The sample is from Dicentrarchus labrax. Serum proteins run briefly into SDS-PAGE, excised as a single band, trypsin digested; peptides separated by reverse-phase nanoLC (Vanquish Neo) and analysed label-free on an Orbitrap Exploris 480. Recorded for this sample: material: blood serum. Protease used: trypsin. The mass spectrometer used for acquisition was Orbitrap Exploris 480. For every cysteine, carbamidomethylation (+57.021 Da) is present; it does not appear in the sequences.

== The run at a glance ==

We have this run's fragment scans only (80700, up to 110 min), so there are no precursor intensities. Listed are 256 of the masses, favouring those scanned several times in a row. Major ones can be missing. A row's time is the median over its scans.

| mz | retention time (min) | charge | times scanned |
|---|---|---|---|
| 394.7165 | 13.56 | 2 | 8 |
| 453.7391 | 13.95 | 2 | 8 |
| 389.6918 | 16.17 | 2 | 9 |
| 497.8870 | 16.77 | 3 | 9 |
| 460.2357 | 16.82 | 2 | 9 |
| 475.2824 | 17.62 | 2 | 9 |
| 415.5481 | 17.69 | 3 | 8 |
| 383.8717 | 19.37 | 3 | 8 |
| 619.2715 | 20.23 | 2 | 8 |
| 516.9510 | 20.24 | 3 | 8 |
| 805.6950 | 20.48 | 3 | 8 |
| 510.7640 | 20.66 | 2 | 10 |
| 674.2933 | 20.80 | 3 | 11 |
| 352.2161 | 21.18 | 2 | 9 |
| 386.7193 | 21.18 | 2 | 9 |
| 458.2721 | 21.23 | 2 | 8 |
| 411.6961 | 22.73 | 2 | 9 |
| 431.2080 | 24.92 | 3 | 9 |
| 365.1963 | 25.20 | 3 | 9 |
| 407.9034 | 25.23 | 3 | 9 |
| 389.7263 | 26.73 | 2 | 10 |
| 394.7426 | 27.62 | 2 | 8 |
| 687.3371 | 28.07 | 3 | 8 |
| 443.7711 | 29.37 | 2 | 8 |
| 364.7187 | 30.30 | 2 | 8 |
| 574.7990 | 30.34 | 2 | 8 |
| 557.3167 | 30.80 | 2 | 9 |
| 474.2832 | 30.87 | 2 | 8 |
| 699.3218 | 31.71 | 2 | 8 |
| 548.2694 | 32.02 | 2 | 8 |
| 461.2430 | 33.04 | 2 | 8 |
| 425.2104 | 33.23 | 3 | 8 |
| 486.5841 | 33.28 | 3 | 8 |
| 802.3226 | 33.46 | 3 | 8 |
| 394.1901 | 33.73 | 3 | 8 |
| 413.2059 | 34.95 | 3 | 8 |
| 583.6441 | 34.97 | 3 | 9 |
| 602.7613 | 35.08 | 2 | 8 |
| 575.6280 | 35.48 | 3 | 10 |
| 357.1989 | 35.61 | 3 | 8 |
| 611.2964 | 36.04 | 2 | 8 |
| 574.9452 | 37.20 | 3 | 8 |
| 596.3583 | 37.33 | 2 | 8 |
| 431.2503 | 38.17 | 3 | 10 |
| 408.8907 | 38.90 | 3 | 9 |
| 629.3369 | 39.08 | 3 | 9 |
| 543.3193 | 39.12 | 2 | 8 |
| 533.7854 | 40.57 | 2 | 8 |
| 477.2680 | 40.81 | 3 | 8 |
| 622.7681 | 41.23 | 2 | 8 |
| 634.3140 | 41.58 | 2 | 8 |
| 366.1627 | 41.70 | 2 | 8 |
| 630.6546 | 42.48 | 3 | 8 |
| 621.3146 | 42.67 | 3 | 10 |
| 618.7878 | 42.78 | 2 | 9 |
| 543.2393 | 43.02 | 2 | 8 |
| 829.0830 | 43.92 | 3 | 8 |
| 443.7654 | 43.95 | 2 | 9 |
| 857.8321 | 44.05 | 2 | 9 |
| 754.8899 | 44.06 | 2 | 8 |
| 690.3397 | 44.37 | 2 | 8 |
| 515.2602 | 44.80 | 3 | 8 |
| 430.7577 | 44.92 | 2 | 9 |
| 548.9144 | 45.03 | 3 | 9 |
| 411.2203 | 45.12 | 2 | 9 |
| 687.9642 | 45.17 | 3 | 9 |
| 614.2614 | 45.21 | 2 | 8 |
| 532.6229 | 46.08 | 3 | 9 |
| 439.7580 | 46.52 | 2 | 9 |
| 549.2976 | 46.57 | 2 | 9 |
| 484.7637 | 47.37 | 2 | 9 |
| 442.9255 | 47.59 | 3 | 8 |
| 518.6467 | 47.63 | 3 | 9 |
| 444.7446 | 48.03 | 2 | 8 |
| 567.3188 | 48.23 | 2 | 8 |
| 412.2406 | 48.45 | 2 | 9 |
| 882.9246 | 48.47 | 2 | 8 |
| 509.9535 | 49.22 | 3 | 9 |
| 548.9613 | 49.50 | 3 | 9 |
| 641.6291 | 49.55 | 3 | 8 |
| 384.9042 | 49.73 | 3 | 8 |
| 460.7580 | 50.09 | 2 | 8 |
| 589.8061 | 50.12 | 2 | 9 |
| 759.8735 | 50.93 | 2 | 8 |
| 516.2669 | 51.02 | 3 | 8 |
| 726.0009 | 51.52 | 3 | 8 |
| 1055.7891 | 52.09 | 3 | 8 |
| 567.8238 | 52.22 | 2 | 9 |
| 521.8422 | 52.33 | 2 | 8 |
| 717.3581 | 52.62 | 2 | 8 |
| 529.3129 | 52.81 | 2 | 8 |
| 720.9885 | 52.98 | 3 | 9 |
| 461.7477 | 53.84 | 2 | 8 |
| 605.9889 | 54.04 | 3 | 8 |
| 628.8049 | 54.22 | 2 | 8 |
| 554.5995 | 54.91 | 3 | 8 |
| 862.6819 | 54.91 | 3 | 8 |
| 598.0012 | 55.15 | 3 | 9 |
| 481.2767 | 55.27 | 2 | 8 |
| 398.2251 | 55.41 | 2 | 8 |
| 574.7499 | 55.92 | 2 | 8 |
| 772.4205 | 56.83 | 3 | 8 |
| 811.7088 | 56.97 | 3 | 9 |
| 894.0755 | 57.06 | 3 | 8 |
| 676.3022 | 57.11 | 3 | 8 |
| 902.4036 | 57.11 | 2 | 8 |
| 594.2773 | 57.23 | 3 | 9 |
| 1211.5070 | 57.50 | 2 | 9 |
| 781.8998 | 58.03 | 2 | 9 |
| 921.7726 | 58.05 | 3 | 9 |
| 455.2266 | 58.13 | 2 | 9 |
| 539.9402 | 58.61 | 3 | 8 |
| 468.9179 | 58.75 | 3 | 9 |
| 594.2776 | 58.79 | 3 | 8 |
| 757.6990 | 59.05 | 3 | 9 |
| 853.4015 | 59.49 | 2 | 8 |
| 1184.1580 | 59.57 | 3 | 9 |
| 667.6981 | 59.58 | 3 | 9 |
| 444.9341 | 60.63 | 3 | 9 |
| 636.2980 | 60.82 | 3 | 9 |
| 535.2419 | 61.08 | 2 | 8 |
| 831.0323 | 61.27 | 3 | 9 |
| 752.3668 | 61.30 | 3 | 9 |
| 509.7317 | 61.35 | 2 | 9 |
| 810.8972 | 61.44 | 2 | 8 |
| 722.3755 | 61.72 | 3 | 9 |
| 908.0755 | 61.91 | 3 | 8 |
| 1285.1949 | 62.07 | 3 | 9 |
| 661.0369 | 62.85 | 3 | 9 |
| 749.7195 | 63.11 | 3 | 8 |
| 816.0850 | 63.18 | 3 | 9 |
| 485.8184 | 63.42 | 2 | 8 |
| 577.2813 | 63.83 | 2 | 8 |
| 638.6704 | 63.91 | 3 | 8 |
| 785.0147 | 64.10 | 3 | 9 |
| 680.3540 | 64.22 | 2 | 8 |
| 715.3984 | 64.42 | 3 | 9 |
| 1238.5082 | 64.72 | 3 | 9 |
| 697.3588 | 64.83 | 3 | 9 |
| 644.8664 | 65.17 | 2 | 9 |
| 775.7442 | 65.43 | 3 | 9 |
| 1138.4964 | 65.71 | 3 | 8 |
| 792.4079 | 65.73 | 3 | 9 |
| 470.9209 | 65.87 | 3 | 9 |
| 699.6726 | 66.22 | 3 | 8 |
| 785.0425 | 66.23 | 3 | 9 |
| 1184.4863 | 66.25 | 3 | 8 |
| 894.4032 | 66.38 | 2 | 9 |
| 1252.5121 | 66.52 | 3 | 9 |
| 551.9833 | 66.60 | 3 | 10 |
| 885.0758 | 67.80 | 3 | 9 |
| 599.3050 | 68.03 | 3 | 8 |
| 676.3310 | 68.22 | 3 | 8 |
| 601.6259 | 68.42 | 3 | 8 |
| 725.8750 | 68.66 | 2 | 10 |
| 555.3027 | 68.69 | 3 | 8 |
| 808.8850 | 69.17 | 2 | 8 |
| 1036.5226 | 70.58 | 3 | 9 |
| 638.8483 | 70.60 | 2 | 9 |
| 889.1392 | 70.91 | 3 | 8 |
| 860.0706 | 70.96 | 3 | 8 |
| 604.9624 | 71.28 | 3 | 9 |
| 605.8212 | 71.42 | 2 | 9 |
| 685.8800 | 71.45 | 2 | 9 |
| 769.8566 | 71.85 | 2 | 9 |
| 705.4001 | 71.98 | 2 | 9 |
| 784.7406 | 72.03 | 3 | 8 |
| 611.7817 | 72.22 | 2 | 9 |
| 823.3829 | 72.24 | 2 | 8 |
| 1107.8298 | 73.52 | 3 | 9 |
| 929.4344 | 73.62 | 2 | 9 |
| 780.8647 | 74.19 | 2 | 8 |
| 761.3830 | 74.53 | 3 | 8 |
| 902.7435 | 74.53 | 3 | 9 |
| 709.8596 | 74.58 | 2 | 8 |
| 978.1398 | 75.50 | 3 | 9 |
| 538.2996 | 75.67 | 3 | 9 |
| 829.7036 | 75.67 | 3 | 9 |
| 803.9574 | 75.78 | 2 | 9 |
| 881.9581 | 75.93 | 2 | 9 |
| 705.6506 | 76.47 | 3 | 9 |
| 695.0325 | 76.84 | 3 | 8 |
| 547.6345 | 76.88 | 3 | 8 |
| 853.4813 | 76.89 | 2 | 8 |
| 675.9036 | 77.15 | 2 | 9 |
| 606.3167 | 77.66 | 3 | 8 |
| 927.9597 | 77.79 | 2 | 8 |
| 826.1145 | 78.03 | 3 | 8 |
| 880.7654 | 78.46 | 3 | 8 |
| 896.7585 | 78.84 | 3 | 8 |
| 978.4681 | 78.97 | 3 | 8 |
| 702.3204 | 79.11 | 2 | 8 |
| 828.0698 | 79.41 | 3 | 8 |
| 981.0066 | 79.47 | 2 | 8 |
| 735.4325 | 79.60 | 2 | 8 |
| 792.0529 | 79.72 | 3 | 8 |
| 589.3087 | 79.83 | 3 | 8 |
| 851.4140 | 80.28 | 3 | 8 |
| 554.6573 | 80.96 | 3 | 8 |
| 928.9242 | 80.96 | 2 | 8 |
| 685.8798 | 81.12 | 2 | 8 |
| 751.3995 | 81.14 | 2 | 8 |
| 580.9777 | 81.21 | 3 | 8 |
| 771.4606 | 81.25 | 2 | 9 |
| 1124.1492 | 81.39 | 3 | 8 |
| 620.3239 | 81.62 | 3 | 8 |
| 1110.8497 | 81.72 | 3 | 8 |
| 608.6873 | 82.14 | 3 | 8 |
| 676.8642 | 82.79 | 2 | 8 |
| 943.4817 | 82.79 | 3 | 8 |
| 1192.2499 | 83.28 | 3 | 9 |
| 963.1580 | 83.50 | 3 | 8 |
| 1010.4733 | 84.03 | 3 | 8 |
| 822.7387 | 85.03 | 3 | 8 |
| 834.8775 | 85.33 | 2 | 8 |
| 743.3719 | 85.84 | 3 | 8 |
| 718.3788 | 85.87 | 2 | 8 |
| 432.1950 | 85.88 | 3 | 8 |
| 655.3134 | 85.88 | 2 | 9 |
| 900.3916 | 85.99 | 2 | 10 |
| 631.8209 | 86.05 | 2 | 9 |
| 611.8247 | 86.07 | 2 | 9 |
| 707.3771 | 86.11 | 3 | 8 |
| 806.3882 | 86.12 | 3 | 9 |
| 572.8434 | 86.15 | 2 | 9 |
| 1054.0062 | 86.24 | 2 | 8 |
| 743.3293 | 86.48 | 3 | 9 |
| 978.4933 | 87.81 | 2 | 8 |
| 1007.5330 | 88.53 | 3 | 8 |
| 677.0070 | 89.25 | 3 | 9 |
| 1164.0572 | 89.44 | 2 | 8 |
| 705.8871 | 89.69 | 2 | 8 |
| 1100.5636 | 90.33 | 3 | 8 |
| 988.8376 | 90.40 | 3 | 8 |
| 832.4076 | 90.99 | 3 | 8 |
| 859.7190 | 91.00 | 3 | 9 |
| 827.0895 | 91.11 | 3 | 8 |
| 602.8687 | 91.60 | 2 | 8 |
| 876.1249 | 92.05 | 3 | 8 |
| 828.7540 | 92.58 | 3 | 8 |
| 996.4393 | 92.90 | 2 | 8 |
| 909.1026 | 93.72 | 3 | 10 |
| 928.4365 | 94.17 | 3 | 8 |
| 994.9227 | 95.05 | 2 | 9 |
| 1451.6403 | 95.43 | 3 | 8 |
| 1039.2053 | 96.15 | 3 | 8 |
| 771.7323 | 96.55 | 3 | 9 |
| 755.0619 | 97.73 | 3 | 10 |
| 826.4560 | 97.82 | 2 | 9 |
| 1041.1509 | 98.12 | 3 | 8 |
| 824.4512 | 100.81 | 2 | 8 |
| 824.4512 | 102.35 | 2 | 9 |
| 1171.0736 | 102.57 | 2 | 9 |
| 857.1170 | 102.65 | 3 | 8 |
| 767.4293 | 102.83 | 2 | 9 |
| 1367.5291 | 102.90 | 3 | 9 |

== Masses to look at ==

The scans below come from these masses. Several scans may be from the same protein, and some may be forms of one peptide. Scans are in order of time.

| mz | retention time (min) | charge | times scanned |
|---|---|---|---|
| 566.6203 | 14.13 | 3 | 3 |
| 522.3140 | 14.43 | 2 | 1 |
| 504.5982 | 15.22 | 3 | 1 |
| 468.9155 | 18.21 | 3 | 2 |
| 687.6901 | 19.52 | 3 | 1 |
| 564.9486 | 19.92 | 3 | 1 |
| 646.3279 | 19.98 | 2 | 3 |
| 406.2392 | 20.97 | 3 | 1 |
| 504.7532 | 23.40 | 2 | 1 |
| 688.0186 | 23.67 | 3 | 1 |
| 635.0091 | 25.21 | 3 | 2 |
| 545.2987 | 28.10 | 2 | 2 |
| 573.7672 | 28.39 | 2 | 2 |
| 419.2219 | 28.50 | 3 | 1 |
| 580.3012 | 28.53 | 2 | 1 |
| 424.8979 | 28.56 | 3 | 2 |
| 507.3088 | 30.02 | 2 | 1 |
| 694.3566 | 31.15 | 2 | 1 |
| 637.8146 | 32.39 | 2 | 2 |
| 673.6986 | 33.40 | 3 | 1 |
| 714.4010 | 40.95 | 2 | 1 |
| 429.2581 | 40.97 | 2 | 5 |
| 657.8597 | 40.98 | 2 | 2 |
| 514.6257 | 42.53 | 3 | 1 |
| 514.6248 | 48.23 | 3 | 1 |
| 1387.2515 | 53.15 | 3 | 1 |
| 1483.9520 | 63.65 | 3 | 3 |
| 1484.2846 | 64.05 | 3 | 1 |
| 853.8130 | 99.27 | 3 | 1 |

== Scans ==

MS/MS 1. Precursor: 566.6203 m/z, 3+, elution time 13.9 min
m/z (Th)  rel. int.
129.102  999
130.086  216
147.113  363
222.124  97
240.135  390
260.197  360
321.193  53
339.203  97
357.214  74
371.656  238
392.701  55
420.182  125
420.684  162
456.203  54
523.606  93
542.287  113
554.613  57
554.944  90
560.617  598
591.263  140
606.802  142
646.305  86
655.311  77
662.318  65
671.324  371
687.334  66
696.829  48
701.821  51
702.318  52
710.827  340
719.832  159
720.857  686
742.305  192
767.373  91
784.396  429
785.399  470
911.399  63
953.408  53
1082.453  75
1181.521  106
Peak assignments:
147.11,y1 +K
260.20,y2 +I
542.29,y9^2
606.80,y10^2 +E
671.32,y11^2 +E
720.86,y12^2 +V
523.61,y13^3 +K
357.21,b3 +EKV
655.31,b11^2
719.83,b12^2 +E
129.10,y1-H2O
130.09,y1-NH3
662.32,y11-H2O^2
240.14,b2-H2O
339.20,b3-H2O
646.31,b11-H2O^2
710.83,b12-H2O^2
767.37,b13-H2O^2
560.62,prec-H2O^3
Rank 1: EKVEEHSRDQAEIK (prob. 99%)
Source protein: B30.2/SPRY domain-containing protein (si:ch211-14a17.10, A0A8P4GA14)

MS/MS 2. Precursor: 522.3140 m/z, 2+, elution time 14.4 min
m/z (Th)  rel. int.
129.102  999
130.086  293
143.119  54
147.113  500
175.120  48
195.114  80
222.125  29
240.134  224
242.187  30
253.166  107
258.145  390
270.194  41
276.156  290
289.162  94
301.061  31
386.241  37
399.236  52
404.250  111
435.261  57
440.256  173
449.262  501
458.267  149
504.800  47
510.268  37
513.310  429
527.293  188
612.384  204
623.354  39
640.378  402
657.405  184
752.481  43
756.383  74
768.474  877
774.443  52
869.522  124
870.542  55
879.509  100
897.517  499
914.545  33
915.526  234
Peak assignments:
147.11,y1 +K
276.16,y2 +E
404.25,y3 +K
774.44,y6 +EQL
270.19,b2 +LR
399.24,b3 +E
527.29,b4 +Q
640.38,b5 +L
768.47,b6 +K
897.52,b7 +E
449.26,b7^2
129.10,y1-H2O
130.09,y1-NH3
258.15,y2-H2O
386.24,y3-H2O
253.17,b2-NH3
510.27,b4-NH3
623.35,b5-NH3
879.51,b7-H2O
440.26,b7-H2O^2
612.38,a5
869.52,a7
513.31,prec-H2O^2
242.19,internal-LK
Rank 1: LREQLKEK (prob. 99%)
Source protein: B30.2/SPRY domain-containing protein (si:ch211-14a17.10, A0A8P4GA14)

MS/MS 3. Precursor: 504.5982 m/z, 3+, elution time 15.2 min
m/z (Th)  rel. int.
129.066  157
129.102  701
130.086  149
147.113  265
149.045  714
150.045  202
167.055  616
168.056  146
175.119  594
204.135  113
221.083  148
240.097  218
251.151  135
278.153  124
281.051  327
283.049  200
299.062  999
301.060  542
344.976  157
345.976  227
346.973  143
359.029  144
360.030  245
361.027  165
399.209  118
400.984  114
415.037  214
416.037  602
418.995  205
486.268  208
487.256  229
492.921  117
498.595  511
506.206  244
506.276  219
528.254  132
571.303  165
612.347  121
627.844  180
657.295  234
Peak assignments:
175.12,y1 +R
399.21,y3 +HS
528.25,y4 +E
657.30,y5 +E
571.30,y9^2
627.84,y10^2 +L
240.10,b2-H2O
498.60,prec-H2O^3
Rank 1: EQLKEKVEEHSR (prob. 99%)
Source protein: B30.2/SPRY domain-containing protein (si:ch211-14a17.10, A0A8P4GA14)

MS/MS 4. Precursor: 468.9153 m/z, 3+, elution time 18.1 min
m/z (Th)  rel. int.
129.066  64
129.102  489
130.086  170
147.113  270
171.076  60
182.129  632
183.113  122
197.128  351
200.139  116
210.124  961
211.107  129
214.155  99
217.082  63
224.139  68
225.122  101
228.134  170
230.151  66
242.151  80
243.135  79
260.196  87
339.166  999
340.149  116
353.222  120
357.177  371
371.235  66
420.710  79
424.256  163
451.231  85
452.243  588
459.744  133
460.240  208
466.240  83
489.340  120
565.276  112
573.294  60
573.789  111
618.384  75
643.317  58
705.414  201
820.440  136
Peak assignments:
147.11,y1 +K
260.20,y2 +I
489.34,y4 +TK
618.38,y5 +E
705.41,y6 +S
820.44,y7 +D
242.15,b2 +QL
129.10,y1-H2O
130.09,y1-NH3
452.24,y8-H2O^2
573.29,y10-H2O^2
573.79,y10-NH3^2
224.14,b2-H2O
225.12,b2-NH3
466.24,b4-H2O
214.16,a2
Rank 1: QLQNTDSETKIK (prob. 99%)
Source protein: B30.2/SPRY domain-containing protein (si:ch211-14a17.10, A0A8P4GA14)

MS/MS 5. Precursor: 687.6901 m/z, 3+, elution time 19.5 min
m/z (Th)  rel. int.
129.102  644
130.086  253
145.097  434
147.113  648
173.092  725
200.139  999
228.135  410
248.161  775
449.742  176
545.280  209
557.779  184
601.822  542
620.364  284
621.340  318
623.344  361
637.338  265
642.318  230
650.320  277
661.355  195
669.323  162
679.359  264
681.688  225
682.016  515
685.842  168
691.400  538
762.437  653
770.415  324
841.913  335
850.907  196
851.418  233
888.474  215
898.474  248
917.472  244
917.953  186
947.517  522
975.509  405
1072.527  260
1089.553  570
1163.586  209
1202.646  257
Peak assignments:
147.11,y1 +K
248.16,y2 +T
620.36,y6
691.40,y7 +A
762.44,y8 +A
947.52,y10 +GQ
1163.59,y12 +SE
917.47,y17^2
228.14,b2 +NI
642.32,b5 +ERE
770.42,b6 +K
898.47,b7 +Q
449.74,b7^2
557.78,b9^2 +SE
650.32,b11^2 +GQ
685.84,b12^2 +A
850.91,b16^2
129.10,y1-H2O
130.09,y1-NH3
841.91,b16-H2O^2
200.14,a2
681.69,prec-H2O^3
682.02,prec-NH3^3
145.10,internal-AT-CO
173.09,internal-AT
Rank 1: NIEREKQSEGQAASATITK (prob. 99%)
Source protein: B30.2/SPRY domain-containing protein (si:ch211-14a17.10, A0A8P4GA14)

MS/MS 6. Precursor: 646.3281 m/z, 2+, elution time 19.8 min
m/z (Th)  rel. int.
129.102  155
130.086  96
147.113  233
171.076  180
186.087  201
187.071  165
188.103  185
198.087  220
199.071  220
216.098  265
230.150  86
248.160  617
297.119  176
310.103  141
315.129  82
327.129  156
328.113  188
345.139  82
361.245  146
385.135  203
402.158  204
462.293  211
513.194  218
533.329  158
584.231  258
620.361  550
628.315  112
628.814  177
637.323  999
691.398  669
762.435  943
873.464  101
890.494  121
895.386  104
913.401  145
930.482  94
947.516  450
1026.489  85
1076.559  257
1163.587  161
Relative to scan 5, the neutral mass is about 769.41 Da lighter. The peaks in common include scan 5's y1, y2, y6, y7, y8, y10 and y12.
Peak assignments:
147.11,y1 +K
248.16,y2 +T
361.25,y3 +I
462.29,y4 +T
533.33,y5 +A
620.36,y6 +S
691.40,y7 +A
762.44,y8 +A
890.49,y9 +Q
947.52,y10 +G
1076.56,y11 +E
1163.59,y12 +S
216.10,b2 +QS
345.14,b3 +E
402.16,b4 +G
129.10,y1-H2O
130.09,y1-NH3
230.15,y2-H2O
873.46,y9-NH3
930.48,y10-NH3
198.09,b2-H2O
199.07,b2-NH3
327.13,b3-H2O
328.11,b3-NH3
385.14,b4-NH3
513.19,b5-NH3
584.23,b6-NH3
913.40,b10-H2O
1026.49,b11-H2O
188.10,a2
637.32,prec-H2O^2
186.09,internal-GQ
187.07,internal-EG
297.12,internal-EGQ-H2O
315.13,internal-EGQ
Rank 1: QSEGQAASATITK (prob. 99%)
Source protein: B30.2/SPRY domain-containing protein (si:ch211-14a17.10, A0A8P4GA14)

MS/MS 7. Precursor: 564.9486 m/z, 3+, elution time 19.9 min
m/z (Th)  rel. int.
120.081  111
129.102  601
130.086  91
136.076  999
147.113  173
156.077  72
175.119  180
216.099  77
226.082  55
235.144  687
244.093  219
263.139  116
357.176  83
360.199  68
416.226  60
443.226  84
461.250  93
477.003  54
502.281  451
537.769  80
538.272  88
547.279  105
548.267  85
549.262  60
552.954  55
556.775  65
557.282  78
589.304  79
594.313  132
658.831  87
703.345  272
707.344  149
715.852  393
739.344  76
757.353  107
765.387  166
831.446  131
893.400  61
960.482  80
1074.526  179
Peak assignments:
175.12,y1 +R
360.20,y3 +NA
461.25,y4 +T
589.30,y5 +Q
703.35,y6 +N
831.45,y7 +K
416.23,y7^2
960.48,y8 +E
1074.53,y9 +N
537.77,y9^2
594.31,y10^2 +L
658.83,y11^2 +E
715.85,y12^2 +N
765.39,y13^2 +V
263.14,b2 +YV
707.34,y12-NH3^2
235.14,a2
216.10,internal-TN
226.08,internal-NE-H2O
244.09,internal-NE
357.18,internal-NEL
136.08,immonium Y
538.27,y9^2 isotope
Rank 1: YVNELNEKNQTNAR (prob. 99%)
Source protein: B30.2/SPRY domain-containing protein (si:ch211-14a17.10, A0A8P4GA14)

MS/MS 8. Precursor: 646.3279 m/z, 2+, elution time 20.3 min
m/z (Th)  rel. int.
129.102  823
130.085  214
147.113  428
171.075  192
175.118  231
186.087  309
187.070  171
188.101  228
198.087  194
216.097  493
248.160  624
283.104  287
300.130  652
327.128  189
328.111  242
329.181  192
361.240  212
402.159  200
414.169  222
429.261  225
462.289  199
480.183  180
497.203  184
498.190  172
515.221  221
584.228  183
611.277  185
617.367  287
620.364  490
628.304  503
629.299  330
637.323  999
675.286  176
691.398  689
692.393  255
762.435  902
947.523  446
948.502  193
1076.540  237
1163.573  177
Same precursor as scan 6. The peaks in common include that scan's y3, y4, y6, y7, y8, y10, y11 and y12.
Peak assignments:
147.11,y1 +K
248.16,y2 +T
361.24,y3 +I
462.29,y4 +T
620.36,y6 +SA
691.40,y7 +A
762.44,y8 +A
947.52,y10 +GQ
1076.54,y11 +E
1163.57,y12 +S
216.10,b2 +QS
402.16,b4 +EG
129.10,y1-H2O
130.09,y1-NH3
198.09,b2-H2O
327.13,b3-H2O
328.11,b3-NH3
584.23,b6-NH3
188.10,a2
637.32,prec-H2O^2
186.09,internal-GQ
187.07,internal-EG
Rank 1: QSEGQAASATITK (prob. 99%)
Source protein: B30.2/SPRY domain-containing protein (si:ch211-14a17.10, A0A8P4GA14)

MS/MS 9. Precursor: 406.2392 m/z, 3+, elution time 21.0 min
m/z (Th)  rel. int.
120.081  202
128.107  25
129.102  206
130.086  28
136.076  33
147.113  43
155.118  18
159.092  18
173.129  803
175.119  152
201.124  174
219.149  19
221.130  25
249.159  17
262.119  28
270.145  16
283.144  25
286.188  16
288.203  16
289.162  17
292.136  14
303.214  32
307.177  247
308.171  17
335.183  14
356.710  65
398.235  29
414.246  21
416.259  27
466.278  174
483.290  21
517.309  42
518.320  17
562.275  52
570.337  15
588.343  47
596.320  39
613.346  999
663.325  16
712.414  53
Peak assignments:
175.12,y1 +R
288.20,y2 +L
416.26,y3 +Q
517.31,y4 +T
588.34,y5 +A
570.34,y5-H2O
483.29,b5-H2O
Rank 1: KLGTTQATQLR (prob. 90%)
Source protein: B30.2/SPRY domain-containing protein (si:ch211-14a17.10, A0A8P4GA14)

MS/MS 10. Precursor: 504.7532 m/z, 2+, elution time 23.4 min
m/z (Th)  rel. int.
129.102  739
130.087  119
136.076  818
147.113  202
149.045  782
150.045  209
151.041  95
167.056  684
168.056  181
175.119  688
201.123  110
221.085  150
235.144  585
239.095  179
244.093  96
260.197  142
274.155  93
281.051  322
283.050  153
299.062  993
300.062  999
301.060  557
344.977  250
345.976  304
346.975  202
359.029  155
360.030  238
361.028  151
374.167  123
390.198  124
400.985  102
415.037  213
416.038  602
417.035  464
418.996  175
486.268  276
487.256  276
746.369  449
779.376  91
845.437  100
Peak assignments:
147.11,y1 +K
390.20,y3 +NE
746.37,y6 +NEL
845.44,y7 +V
129.10,y1-H2O
130.09,y1-NH3
235.14,a2
136.08,immonium Y
Rank 1: YVNELNEK (prob. 98%)
Source protein: B30.2/SPRY domain-containing protein (si:ch211-14a17.10, A0A8P4GA14)

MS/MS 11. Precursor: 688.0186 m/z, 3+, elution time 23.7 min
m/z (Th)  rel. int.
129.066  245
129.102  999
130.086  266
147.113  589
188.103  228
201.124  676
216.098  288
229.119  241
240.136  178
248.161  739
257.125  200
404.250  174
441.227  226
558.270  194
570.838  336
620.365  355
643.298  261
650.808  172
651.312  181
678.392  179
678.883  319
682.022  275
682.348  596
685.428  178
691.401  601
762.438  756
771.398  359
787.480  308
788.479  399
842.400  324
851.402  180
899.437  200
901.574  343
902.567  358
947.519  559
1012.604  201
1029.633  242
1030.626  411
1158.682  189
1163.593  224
Against scan 5, this peptide measures about 0.99 Da heavier. The peaks in common include that scan's y1, y2, y6, y7, y8, y10 and y12. Shifted by that mass, divided by the ion's charge: scan 5's b2 to 229.12, b5 to 643.30, b6 to 771.40, b9^2 to 558.27, b11^2 to 650.81.
Peak assignments:
147.11,y1 +K
248.16,y2 +T
620.37,y6
691.40,y7 +A
762.44,y8 +A
947.52,y10 +GQ
1163.59,y12 +SE
229.12,b2 +N[Deamidated]I
643.30,b5 +ERE
771.40,b6 +K
558.27,b9^2 +QSE
650.81,b11^2 +GQ
851.40,b16^2
129.10,y1-H2O
130.09,y1-NH3
441.23,b7-H2O^2
842.40,b16-H2O^2
899.44,b17-NH3^2
201.12,a2
682.02,prec-H2O^3
682.35,prec-NH3^3
188.10,internal-QS-CO
216.10,internal-QS
257.13,internal-GQA
651.31,b11^2 isotope
Rank 1: N[Deamidated]IEREKQSEGQAASATITK (prob. 95%)
Source protein: B30.2/SPRY domain-containing protein (si:ch211-14a17.10, A0A8P4GA14)

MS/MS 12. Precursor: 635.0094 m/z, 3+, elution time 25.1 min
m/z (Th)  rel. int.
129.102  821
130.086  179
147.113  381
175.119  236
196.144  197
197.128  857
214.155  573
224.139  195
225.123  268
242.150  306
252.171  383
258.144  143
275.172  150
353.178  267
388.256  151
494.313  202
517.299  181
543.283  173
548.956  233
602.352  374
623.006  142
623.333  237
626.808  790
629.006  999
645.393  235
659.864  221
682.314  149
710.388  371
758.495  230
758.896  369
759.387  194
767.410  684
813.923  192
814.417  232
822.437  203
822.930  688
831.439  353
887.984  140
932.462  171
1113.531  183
Peak assignments:
147.11,y1 +K
275.17,y2 +Q
388.26,y3 +L
517.30,y4 +E
645.39,y5 +K
494.31,y8^2 +TKI
602.35,y10^2 +SE
659.86,y11^2 +D
710.39,y12^2 +T
767.41,y13^2 +N
831.44,y14^2 +Q
887.98,y15^2 +L
242.15,b2 +QL
129.10,y1-H2O
130.09,y1-NH3
258.14,y2-NH3
758.90,y13-NH3^2
822.44,y14-H2O^2
822.93,y14-NH3^2
224.14,b2-H2O
225.12,b2-NH3
682.31,b6-H2O
214.16,a2
629.01,prec-H2O^3
Rank 1: QLQNTDSETKIKELQK (prob. 99%)
Source protein: B30.2/SPRY domain-containing protein (si:ch211-14a17.10, A0A8P4GA14)

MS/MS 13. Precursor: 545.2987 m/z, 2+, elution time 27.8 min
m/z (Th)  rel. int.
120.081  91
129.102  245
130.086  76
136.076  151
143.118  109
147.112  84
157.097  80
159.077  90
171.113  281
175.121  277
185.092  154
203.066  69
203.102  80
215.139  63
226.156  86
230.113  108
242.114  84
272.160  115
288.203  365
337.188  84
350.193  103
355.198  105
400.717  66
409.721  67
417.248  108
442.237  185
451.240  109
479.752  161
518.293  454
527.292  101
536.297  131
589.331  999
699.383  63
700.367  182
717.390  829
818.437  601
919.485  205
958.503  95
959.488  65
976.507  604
Peak assignments:
175.12,y1 +R
288.20,y2 +L
417.25,y3 +Q[Deamidated]
518.29,y4 +T
589.33,y5 +A
717.39,y6 +Q
818.44,y7 +T
409.72,y7^2
919.49,y8 +T
976.51,y9 +G
171.11,b2 +LG
272.16,b3 +T
699.38,y6-H2O
700.37,y6-NH3
350.19,y6-H2O^2
400.72,y7-H2O^2
451.24,y8-H2O^2
958.50,y9-H2O
959.49,y9-NH3
479.75,y9-H2O^2
355.20,b4-H2O
143.12,a2
536.30,prec-H2O^2
159.08,internal-GT
185.09,internal-TT-H2O
203.10,internal-TT
230.11,internal-TQ
Rank 1: LGTTQATQ[Deamidated]LR (prob. 99%)
Source protein: B30.2/SPRY domain-containing protein (si:ch211-14a17.10, A0A8P4GA14)

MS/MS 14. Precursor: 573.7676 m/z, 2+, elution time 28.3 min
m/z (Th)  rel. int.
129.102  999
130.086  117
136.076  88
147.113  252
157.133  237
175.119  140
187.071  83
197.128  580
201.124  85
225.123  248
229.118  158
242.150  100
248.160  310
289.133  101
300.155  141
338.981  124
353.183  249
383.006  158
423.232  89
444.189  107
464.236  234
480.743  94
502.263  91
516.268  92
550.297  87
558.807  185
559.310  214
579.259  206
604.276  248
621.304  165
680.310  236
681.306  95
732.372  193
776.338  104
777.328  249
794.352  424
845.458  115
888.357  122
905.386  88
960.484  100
Peak assignments:
147.11,y1 +K
248.16,y2 +T
464.24,y4 +SE
579.26,y5 +D
680.31,y6 +T
794.35,y7 +N
225.12,b2 +[Gln->pyro-Glu]-QL
353.18,b3 +Q
129.10,y1-H2O
130.09,y1-NH3
776.34,y7-H2O
777.33,y7-NH3
905.39,y8-NH3
197.13,a2
242.15,internal-LQ
Rank 1: [Gln->pyro-Glu]-QLQNTDSETK (prob. 99%)
Source protein: B30.2/SPRY domain-containing protein (si:ch211-14a17.10, A0A8P4GA14)

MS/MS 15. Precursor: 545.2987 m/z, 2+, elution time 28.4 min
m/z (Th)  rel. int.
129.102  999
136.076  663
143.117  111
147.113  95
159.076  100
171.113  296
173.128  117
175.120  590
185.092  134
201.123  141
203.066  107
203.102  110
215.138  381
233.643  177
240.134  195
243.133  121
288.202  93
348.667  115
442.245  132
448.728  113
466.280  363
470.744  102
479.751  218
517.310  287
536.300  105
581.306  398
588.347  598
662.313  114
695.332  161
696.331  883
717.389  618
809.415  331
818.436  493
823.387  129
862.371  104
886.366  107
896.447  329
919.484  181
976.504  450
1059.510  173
The same precursor as scan 13. A modification may sit on another residue here, which would move the fragments between the two sites. The peaks in common include that scan's b2, y1, y2, y6, y7, y8 and y9.
Peak assignments:
175.12,y1 +R
288.20,y2 +L
517.31,y4 +TQ
588.35,y5 +A
717.39,y6 +Q[Deamidated]
818.44,y7 +T
919.48,y8 +T
976.50,y9 +G
171.11,b2 +LG
479.75,y9-H2O^2
143.12,a2
Rank 1: LGTTQ[Deamidated]ATQLR (prob. 99%)
Source protein: B30.2/SPRY domain-containing protein (si:ch211-14a17.10, A0A8P4GA14)

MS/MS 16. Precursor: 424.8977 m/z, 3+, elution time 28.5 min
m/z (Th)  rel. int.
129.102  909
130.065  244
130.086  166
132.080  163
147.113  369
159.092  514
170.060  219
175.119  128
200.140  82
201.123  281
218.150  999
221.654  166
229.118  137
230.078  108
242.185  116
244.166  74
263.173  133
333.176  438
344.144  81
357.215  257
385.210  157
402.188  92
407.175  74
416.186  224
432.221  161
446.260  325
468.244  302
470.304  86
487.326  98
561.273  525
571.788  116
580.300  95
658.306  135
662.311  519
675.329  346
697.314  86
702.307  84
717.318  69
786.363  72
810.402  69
Peak assignments:
147.11,y1 +K
218.15,y2 +A
333.18,y3 +D
446.26,y4 +L
675.33,y6 +ND
580.30,y10^2
242.19,b2 +LK
357.22,b3 +D
129.10,y1-H2O
130.09,y1-NH3
200.14,y2-H2O
201.12,y2-NH3
658.31,y6-NH3
786.36,y7-NH3
571.79,y10-NH3^2
810.40,b7-NH3
229.12,internal-DL
230.08,internal-ND
344.14,internal-DLD
Rank 1: LKDLQNDLDAK (prob. 99%)
Source protein: B30.2/SPRY domain-containing protein (si:ch211-14a17.10, A0A8P4GA14)

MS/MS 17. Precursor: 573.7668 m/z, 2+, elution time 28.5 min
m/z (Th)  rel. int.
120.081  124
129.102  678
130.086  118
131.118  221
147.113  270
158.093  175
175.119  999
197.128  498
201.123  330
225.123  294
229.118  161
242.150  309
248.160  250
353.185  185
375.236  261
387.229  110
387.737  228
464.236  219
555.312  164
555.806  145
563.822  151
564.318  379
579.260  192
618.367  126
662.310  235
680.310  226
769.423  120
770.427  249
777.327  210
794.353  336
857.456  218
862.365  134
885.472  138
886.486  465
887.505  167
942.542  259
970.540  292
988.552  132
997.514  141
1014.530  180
The same precursor as scan 14 and at about the same time. The peaks in common include that scan's b2, b3, y1, y2, y4, y5, y6 and y7.
Peak assignments:
147.11,y1 +K
248.16,y2 +T
464.24,y4 +SE
579.26,y5 +D
680.31,y6 +T
794.35,y7 +N
225.12,b2 +[Gln->pyro-Glu]-QL
353.19,b3 +Q
129.10,y1-H2O
130.09,y1-NH3
777.33,y7-NH3
197.13,a2
Rank 1: [Gln->pyro-Glu]-QLQNTDSETK (prob. 99%)
Source protein: B30.2/SPRY domain-containing protein (si:ch211-14a17.10, A0A8P4GA14)

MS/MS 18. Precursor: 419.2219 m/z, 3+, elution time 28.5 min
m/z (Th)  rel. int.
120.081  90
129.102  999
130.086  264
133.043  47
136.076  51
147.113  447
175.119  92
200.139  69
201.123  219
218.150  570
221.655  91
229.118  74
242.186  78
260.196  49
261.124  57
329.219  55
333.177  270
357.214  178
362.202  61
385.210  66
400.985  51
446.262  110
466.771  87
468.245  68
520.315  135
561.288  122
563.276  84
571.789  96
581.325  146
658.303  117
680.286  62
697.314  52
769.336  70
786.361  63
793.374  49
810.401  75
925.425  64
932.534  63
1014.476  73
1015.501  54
Peak assignments:
147.11,y1 +K
218.15,y2 +A
333.18,y3 +D
446.26,y4 +L
561.29,y5 +D
786.36,y7 +Q[Ammonia-loss]N
1014.48,y9 +DL
571.79,y10^2 +K
242.19,b2 +LK
357.21,b3 +D
581.33,b5 +LQ[Ammonia-loss]
810.40,b7 +ND
129.10,y1-H2O
130.09,y1-NH3
200.14,y2-H2O
201.12,y2-NH3
658.30,y6-NH3
769.34,y7-NH3
563.28,y10-NH3^2
793.37,b7-NH3
329.22,a3
229.12,internal-DL
468.25,internal-KDLQ[Ammonia-loss]
Rank 1: LKDLQ[Ammonia-loss]NDLDAK (prob. 40%); else LKDLQN[Ammonia-loss]DLDAK (prob. 30%)
Source protein: B30.2/SPRY domain-containing protein (si:ch211-14a17.10, A0A8P4GA14), if the peptide is right

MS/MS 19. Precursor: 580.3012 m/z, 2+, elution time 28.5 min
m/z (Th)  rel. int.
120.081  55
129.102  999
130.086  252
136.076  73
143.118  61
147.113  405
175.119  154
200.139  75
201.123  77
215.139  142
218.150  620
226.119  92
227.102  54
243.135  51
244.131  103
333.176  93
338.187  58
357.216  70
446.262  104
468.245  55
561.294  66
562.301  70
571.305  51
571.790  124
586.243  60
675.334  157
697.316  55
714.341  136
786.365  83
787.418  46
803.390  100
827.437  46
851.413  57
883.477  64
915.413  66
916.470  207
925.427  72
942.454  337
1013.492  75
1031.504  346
Against scan 16, this peptide measures about 113.08 Da lighter. Shared peaks include scan 16's y1, y2, y3, y4 and y6. Shifted by that mass: scan 16's b3 to 244.13 (b2 here).
Peak assignments:
147.11,y1 +K
218.15,y2 +A
333.18,y3 +D
446.26,y4 +L
561.29,y5 +D
675.33,y6 +N
803.39,y7 +Q
916.47,y8 +L
1031.50,y9 +D
244.13,b2 +KD
357.22,b3 +L
714.34,b6 +QND
827.44,b7 +L
942.45,b8 +D
1013.49,b9 +A
129.10,y1-H2O
130.09,y1-NH3
200.14,y2-H2O
201.12,y2-NH3
786.37,y7-NH3
226.12,b2-H2O
227.10,b2-NH3
468.25,b4-NH3
697.32,b6-NH3
925.43,b8-NH3
571.31,prec-H2O^2
571.79,prec-NH3^2
Rank 1: KDLQNDLDAK (prob. 99%)
Source protein: B30.2/SPRY domain-containing protein (si:ch211-14a17.10, A0A8P4GA14)

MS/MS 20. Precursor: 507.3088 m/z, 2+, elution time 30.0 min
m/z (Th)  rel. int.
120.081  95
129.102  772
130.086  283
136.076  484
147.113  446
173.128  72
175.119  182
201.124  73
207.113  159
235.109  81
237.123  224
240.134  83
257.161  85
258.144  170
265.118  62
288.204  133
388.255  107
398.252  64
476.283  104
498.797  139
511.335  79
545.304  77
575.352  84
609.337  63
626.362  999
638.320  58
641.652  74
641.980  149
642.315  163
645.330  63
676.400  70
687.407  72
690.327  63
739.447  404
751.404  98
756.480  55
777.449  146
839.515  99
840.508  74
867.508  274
Peak assignments:
147.11,y1 +K
388.26,y3 +LQ
398.25,b3 +RQL
511.34,b4 +L
626.36,b5 +D
739.45,b6 +L
867.51,b7 +Q
129.10,y1-H2O
130.09,y1-NH3
257.16,y2-H2O
258.14,y2-NH3
609.34,b5-NH3
839.52,a7
498.80,prec-NH3^2
Rank 1: RQLLDLQK (prob. 99%)
Source protein: B30.2/SPRY domain-containing protein (si:ch211-14a17.10, A0A8P4GA14)
Likely also present: YATTVITSR, charge 2, m/z 506.28; its peaks: y1 175.12, b2 235.11, y4 476.28, y5 575.35, y6 676.40, y7 777.45

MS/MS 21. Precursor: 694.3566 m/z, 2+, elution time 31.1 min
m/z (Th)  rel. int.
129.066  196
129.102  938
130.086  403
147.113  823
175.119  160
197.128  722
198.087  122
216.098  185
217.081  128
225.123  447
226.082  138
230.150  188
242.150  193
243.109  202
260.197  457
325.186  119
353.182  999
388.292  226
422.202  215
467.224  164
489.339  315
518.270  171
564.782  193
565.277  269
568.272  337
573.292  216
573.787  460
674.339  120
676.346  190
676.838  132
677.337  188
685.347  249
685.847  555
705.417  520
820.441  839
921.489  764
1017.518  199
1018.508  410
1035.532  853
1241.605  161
Against scan 4, this peptide measures about 17.03 Da lighter. Recurring here: scan 4's y1, y2, y4, y6 and y7. Moved by the same mass: scan 4's b2 to 225.12.
Peak assignments:
147.11,y1 +K
260.20,y2 +I
388.29,y3 +K
489.34,y4 +T
705.42,y6 +SE
820.44,y7 +D
921.49,y8 +T
1035.53,y9 +N
518.27,y9^2
225.12,b2 +[Gln->pyro-Glu]-QL
353.18,b3 +Q
467.22,b4 +N
568.27,b5 +T
1241.61,b11
129.10,y1-H2O
130.09,y1-NH3
1017.52,y9-H2O
1018.51,y9-NH3
573.29,y10-H2O^2
573.79,y10-NH3^2
197.13,a2
325.19,a3
685.35,prec-H2O^2
685.85,prec-NH3^2
198.09,internal-NT-H2O
216.10,internal-NT
217.08,internal-TD
230.15,internal-TK
242.15,internal-LQ
243.11,internal-QN
Rank 1: [Gln->pyro-Glu]-QLQNTDSETKIK (prob. 99%)
Source protein: B30.2/SPRY domain-containing protein (si:ch211-14a17.10, A0A8P4GA14)

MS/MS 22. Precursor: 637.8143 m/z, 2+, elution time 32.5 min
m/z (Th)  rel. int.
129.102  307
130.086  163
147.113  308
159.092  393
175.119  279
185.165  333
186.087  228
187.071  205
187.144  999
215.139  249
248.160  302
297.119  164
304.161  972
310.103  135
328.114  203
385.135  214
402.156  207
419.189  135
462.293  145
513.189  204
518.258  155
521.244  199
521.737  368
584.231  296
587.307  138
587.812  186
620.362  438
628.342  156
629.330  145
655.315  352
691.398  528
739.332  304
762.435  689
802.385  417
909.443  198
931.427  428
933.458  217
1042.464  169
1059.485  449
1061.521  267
Compared with scan 8, the neutral mass is about 17.03 Da lighter. Recurring here: that scan's y1, y2, y4, y6, y7 and y8. Moved by the same mass: scan 8's b4 to 385.14.
Peak assignments:
147.11,y1 +K
248.16,y2 +T
462.29,y4 +TI
620.36,y6 +SA
691.40,y7 +A
762.44,y8 +A
328.11,b3 +[Gln->pyro-Glu]-QSE
385.14,b4 +G
513.19,b5 +Q
584.23,b6 +A
129.10,y1-H2O
130.09,y1-NH3
310.10,b3-H2O
Rank 1: [Gln->pyro-Glu]-QSEGQAASATITK (prob. 99%)
Source protein: B30.2/SPRY domain-containing protein (si:ch211-14a17.10, A0A8P4GA14)

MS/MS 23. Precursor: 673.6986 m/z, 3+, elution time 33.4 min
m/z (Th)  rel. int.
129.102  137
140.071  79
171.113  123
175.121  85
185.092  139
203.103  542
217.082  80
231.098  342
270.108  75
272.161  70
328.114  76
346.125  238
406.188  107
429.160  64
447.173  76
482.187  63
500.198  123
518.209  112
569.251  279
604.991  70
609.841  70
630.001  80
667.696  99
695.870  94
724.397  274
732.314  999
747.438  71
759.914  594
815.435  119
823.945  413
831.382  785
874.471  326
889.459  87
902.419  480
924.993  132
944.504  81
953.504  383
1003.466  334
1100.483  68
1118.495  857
Compared with scan 13, this peptide measures about 929.49 Da heavier. The peaks in common include that scan's b2 and b3. Moved by the same mass, divided by the ion's charge: scan 13's y7^2 to 874.47 (y15^2 here).
Peak assignments:
747.44,y6
609.84,y10^2
724.40,y12^2 +TQ
759.91,y13^2 +A
823.95,y14^2 +Q
874.47,y15^2 +T
924.99,y16^2 +T
953.50,y17^2 +G
171.11,b2 +LG
272.16,b3 +T
129.10,y1-H2O
815.44,y14-NH3^2
944.50,y17-H2O^2
667.70,prec-H2O^3
Rank 1: LGTTQATQLRSDLETTRK (prob. 90%)
Source protein: B30.2/SPRY domain-containing protein (si:ch211-14a17.10, A0A8P4GA14)

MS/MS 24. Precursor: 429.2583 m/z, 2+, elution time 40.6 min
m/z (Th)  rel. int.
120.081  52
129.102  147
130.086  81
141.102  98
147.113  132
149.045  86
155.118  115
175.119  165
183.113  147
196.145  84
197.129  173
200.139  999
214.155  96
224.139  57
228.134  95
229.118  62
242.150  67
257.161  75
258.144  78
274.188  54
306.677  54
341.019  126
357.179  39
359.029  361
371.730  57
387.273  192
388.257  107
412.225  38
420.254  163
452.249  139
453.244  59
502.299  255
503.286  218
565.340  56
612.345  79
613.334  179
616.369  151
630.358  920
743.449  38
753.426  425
Against scan 20, this peptide measures about 156.10 Da lighter. Recurring here: that scan's y1 and y3. Shifted by that mass: scan 20's b3 to 242.15 (b2 here).
Peak assignments:
147.11,y1 +K
388.26,y3 +LQ
503.29,y4 +D
616.37,y5 +L
242.15,b2 +QL
129.10,y1-H2O
130.09,y1-NH3
257.16,y2-H2O
258.14,y2-NH3
224.14,b2-H2O
452.25,b4-H2O
565.34,b5-H2O
214.16,a2
420.25,prec-H2O^2
357.18,internal-DLQ
Rank 1: QLLDLQK (prob. 98%)
Source protein: B30.2/SPRY domain-containing protein (si:ch211-14a17.10, A0A8P4GA14)

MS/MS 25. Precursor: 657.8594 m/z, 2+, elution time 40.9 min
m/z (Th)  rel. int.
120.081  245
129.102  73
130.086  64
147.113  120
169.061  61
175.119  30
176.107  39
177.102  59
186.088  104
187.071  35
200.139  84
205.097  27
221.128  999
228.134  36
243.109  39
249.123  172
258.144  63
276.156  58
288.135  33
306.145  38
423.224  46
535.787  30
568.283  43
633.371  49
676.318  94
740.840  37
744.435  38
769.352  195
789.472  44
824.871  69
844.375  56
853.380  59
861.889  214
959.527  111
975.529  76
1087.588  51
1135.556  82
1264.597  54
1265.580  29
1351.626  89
Peak assignments:
175.12,y1 +R
744.44,y6
959.53,y8 +SQ
1087.59,y9 +Q
228.13,b2 +NL
535.79,y9-NH3^2
200.14,a2
Rank 1: NLQSQAEQLKR (prob. 70%)
Source protein: B30.2/SPRY domain-containing protein (si:ch211-14a17.10, A0A8P4GA14), if the peptide is right

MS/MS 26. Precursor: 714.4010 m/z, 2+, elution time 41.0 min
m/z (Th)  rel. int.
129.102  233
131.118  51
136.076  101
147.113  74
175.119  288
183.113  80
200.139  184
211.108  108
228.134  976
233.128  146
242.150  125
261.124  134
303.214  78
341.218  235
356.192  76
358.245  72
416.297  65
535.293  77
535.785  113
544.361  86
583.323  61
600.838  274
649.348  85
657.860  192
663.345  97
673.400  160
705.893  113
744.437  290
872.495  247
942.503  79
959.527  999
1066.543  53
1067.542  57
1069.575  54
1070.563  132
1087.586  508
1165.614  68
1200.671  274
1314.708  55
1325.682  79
Peak assignments:
175.12,y1 +R
303.21,y2 +K
416.30,y3 +L
544.36,y4 +Q
673.40,y5 +E
744.44,y6 +A
872.50,y7 +Q
959.53,y8 +S
1087.59,y9 +Q
1200.67,y10 +L
600.84,y10^2
1314.71,y11 +N
657.86,y11^2
228.13,b2 +IN
341.22,b3 +L
942.50,y8-NH3
1069.58,y9-H2O
1070.56,y9-NH3
535.29,y9-H2O^2
535.79,y9-NH3^2
649.35,y11-NH3^2
211.11,b2-NH3
200.14,a2
705.89,prec-NH3^2
242.15,internal-LQ
356.19,internal-NLQ
Rank 1: INLQSQAEQLKR (prob. 99%)
Source protein: B30.2/SPRY domain-containing protein (si:ch211-14a17.10, A0A8P4GA14)

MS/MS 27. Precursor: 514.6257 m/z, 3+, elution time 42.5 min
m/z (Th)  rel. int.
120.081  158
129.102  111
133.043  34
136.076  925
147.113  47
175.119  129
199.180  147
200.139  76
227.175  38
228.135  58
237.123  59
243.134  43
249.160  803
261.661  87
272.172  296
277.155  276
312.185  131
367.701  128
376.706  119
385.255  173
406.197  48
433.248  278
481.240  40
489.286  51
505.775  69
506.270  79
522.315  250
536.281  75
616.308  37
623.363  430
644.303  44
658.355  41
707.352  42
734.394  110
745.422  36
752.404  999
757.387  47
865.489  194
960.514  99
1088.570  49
Peak assignments:
175.12,y1 +R
745.42,y6
960.51,y8 +SQ
1088.57,y9 +Q
658.36,y11^2 +NL
227.18,b2 +II
200.14,y3-NH3^2
536.28,y9-NH3^2
199.18,a2
Rank 1: IINLQSQAEQ[Deamidated]LKR (prob. 65%)
Source protein: B30.2/SPRY domain-containing protein (si:ch211-14a17.10, A0A8P4GA14), if the peptide is right

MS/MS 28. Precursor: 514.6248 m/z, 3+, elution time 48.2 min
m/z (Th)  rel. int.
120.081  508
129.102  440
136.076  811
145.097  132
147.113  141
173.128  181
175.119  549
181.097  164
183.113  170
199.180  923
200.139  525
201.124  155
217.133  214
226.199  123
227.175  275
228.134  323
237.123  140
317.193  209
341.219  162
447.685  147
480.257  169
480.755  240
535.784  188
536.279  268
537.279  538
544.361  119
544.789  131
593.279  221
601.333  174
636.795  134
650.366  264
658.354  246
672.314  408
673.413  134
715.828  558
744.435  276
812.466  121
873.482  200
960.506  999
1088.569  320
Against scan 26, this peptide measures about 114.07 Da heavier. Recurring here: that scan's y1, y4 and y6.
Peak assignments:
175.12,y1 +R
544.36,y4 +QLK
744.44,y6 +AE
873.48,y7 +Q[Deamidated]
960.51,y8 +S
480.76,y8^2
1088.57,y9 +Q
544.79,y9^2
601.33,y10^2 +L
658.35,y11^2 +N
227.18,b2 +II
341.22,b3 +N
200.14,y3-NH3^2
535.78,y9-H2O^2
536.28,y9-NH3^2
199.18,a2
228.13,internal-IN
Rank 1: IINLQSQ[Deamidated]AEQLKR (prob. 99%)
Source protein: B30.2/SPRY domain-containing protein (si:ch211-14a17.10, A0A8P4GA14)

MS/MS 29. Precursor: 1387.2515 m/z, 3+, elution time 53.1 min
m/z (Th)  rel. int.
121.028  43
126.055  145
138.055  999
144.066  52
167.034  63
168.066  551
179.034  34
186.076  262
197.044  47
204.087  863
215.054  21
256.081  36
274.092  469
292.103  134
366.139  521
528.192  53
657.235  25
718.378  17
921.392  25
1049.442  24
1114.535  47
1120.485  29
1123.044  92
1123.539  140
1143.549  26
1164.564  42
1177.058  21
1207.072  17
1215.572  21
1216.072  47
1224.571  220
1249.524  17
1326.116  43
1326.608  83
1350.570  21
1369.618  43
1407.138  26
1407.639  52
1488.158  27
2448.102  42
Peak assignments:
921.39,y7
1049.44,y8 +Q
1120.49,y9 +A
1249.52,y10 +E
1350.57,y11 +T
138.06,HexNAc fragment
144.07,HexNAc fragment
168.07,HexNAc-2H2O
186.08,HexNAc-H2O
204.09,HexNAc
274.09,NeuAc-H2O
292.10,NeuAc
366.14,HexHexNAc
528.19,Hex2HexNAc
657.24,HexHexNAcNeuAc
1123.04,Y0^2
1224.57,Y1^2
1326.12,Y2^2
1407.14,Y3^2
1488.16,Y4^2
2448.10,Y1
1123.54,Y0^2 isotope
1326.61,Y2^2 isotope
1407.64,Y3^2 isotope
Rank 1: ALLNQLN[Glycan:HexNAc4Hex5NeuAc1]QTEAQCSNFEHK at M+1 (prob. 90%)
Source protein: B30.2/SPRY domain-containing protein (si:ch211-14a17.10, A0A8P4GA14)

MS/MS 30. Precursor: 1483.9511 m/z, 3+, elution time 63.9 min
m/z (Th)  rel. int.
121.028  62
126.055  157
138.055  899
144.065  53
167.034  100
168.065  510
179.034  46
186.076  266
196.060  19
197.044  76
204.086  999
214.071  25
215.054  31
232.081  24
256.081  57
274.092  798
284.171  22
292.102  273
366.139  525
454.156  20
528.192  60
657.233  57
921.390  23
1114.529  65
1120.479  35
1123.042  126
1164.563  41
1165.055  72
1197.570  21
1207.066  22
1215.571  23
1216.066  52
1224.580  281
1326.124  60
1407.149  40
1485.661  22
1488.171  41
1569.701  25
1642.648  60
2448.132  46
Peak assignments: none made
Rank 1: unassigned

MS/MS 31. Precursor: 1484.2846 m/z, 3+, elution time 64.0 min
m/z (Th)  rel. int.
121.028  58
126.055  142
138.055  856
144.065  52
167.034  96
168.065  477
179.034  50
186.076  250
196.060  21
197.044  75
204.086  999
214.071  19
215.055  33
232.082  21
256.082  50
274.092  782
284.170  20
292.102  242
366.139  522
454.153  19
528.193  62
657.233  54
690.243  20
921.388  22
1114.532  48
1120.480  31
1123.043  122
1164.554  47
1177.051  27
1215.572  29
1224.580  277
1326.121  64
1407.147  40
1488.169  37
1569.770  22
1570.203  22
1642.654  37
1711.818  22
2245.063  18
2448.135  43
Peak assignments: none made
Rank 1: not identified

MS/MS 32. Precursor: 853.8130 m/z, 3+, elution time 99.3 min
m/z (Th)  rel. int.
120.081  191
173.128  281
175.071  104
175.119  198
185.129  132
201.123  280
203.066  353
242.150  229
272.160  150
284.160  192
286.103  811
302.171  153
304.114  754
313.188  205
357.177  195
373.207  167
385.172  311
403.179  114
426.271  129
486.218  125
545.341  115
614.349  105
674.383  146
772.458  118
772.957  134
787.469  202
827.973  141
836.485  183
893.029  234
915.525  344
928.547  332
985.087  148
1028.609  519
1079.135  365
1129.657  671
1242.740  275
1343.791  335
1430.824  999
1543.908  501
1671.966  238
Peak assignments:
175.12,y1 +R
545.34,y4 +ELK
674.38,y5 +E
787.47,y6 +L
915.53,y7 +Q
1028.61,y8 +L
1129.66,y9 +T
1242.74,y10 +L
1343.79,y11 +T
1430.82,y12 +S
1543.91,y13 +I
772.46,y13^2
1671.97,y14 +Q
836.49,y14^2
893.03,y15^2 +L
928.55,y16^2 +A
985.09,y17^2 +L
1079.14,y19^2 +TS
203.07,b2 +SD
304.11,b3 +T
403.18,b4 +V
827.97,y14-NH3^2
286.10,b3-H2O
385.17,b4-H2O
486.22,b5-H2O
175.07,a2
173.13,internal-TV-CO
185.13,internal-LA
201.12,internal-TV
242.15,internal-LQ
272.16,internal-SLA
284.16,internal-TVT-H2O
302.17,internal-TVT
313.19,internal-ALQ
373.21,internal-TSLA
426.27,internal-LALQ
772.96,y13^2 isotope
Rank 1: SDTVTSLALQISTLTLQLEELKR (prob. 99%)
Source protein: B30.2/SPRY domain-containing protein (si:ch211-14a17.10, A0A8P4GA14)

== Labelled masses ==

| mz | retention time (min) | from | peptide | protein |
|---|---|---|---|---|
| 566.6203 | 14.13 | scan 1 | EKVEEHSRDQAEIK | si:ch211-14a17.10 |
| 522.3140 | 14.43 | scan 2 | LREQLKEK | si:ch211-14a17.10 |
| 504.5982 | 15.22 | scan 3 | EQLKEKVEEHSR | si:ch211-14a17.10 |
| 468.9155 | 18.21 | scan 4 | QLQNTDSETKIK | si:ch211-14a17.10 |
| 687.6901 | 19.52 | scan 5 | NIEREKQSEGQAASATITK | si:ch211-14a17.10 |
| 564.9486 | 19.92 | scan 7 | YVNELNEKNQTNAR | si:ch211-14a17.10 |
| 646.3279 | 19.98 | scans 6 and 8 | QSEGQAASATITK | si:ch211-14a17.10 |
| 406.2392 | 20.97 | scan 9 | KLGTTQATQLR | si:ch211-14a17.10 |
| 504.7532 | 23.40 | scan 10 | YVNELNEK | si:ch211-14a17.10 |
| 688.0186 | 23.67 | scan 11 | N[Deamidated]IEREKQSEGQAASATITK | si:ch211-14a17.10 |
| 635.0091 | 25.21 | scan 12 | QLQNTDSETKIKELQK | si:ch211-14a17.10 |
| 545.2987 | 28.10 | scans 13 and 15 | LGTTQ[Deamidated]ATQLR | si:ch211-14a17.10 |
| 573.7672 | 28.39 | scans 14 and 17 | [Gln->pyro-Glu]-QLQNTDSETK | si:ch211-14a17.10 |
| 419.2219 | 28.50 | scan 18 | LKDLQ[Ammonia-loss]NDLDAK (only a guess) | si:ch211-14a17.10, if the peptide is right |
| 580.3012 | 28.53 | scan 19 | KDLQNDLDAK | si:ch211-14a17.10 |
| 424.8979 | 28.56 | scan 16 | LKDLQNDLDAK | si:ch211-14a17.10 |
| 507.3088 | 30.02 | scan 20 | RQLLDLQK | si:ch211-14a17.10 |
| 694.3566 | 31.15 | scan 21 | [Gln->pyro-Glu]-QLQNTDSETKIK | si:ch211-14a17.10 |
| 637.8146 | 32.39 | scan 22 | [Gln->pyro-Glu]-QSEGQAASATITK | si:ch211-14a17.10 |
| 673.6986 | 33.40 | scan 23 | LGTTQATQLRSDLETTRK | si:ch211-14a17.10 |
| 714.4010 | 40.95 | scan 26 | INLQSQAEQLKR | si:ch211-14a17.10 |
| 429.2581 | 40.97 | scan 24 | QLLDLQK | si:ch211-14a17.10 |
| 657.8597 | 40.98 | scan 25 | NLQSQAEQLKR (uncertain) | si:ch211-14a17.10, if the peptide is right |
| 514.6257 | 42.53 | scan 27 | IINLQSQAEQ[Deamidated]LKR (uncertain) | si:ch211-14a17.10, if the peptide is right |
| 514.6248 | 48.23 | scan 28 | IINLQSQ[Deamidated]AEQLKR | si:ch211-14a17.10 |
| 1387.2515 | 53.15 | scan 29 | ALLNQLN[Glycan:HexNAc4Hex5NeuAc1]QTEAQCSNFEHK at M+1 | si:ch211-14a17.10 |
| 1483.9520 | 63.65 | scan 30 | unassigned | - |
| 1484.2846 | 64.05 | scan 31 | unassigned | - |
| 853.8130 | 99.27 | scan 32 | SDTVTSLALQISTLTLQLEELKR | si:ch211-14a17.10 |

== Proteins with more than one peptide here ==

- Scans 1, 2, 3, 4, 5, 6, 7, 8, 9, 10, 11, 12, 13, 14, 15, 16, 17, 19, 20, 21, 22, 23, 24, 26, 28, 29 and 32: 21 peptides of B30.2/SPRY domain-containing protein (si:ch211-14a17.10, A0A8P4GA14). These scans cover residues 869-906, 911-924, 938-1006 and 1014-1052 of its 1580 residues. Scans 18, 25 and 27 may belong here too.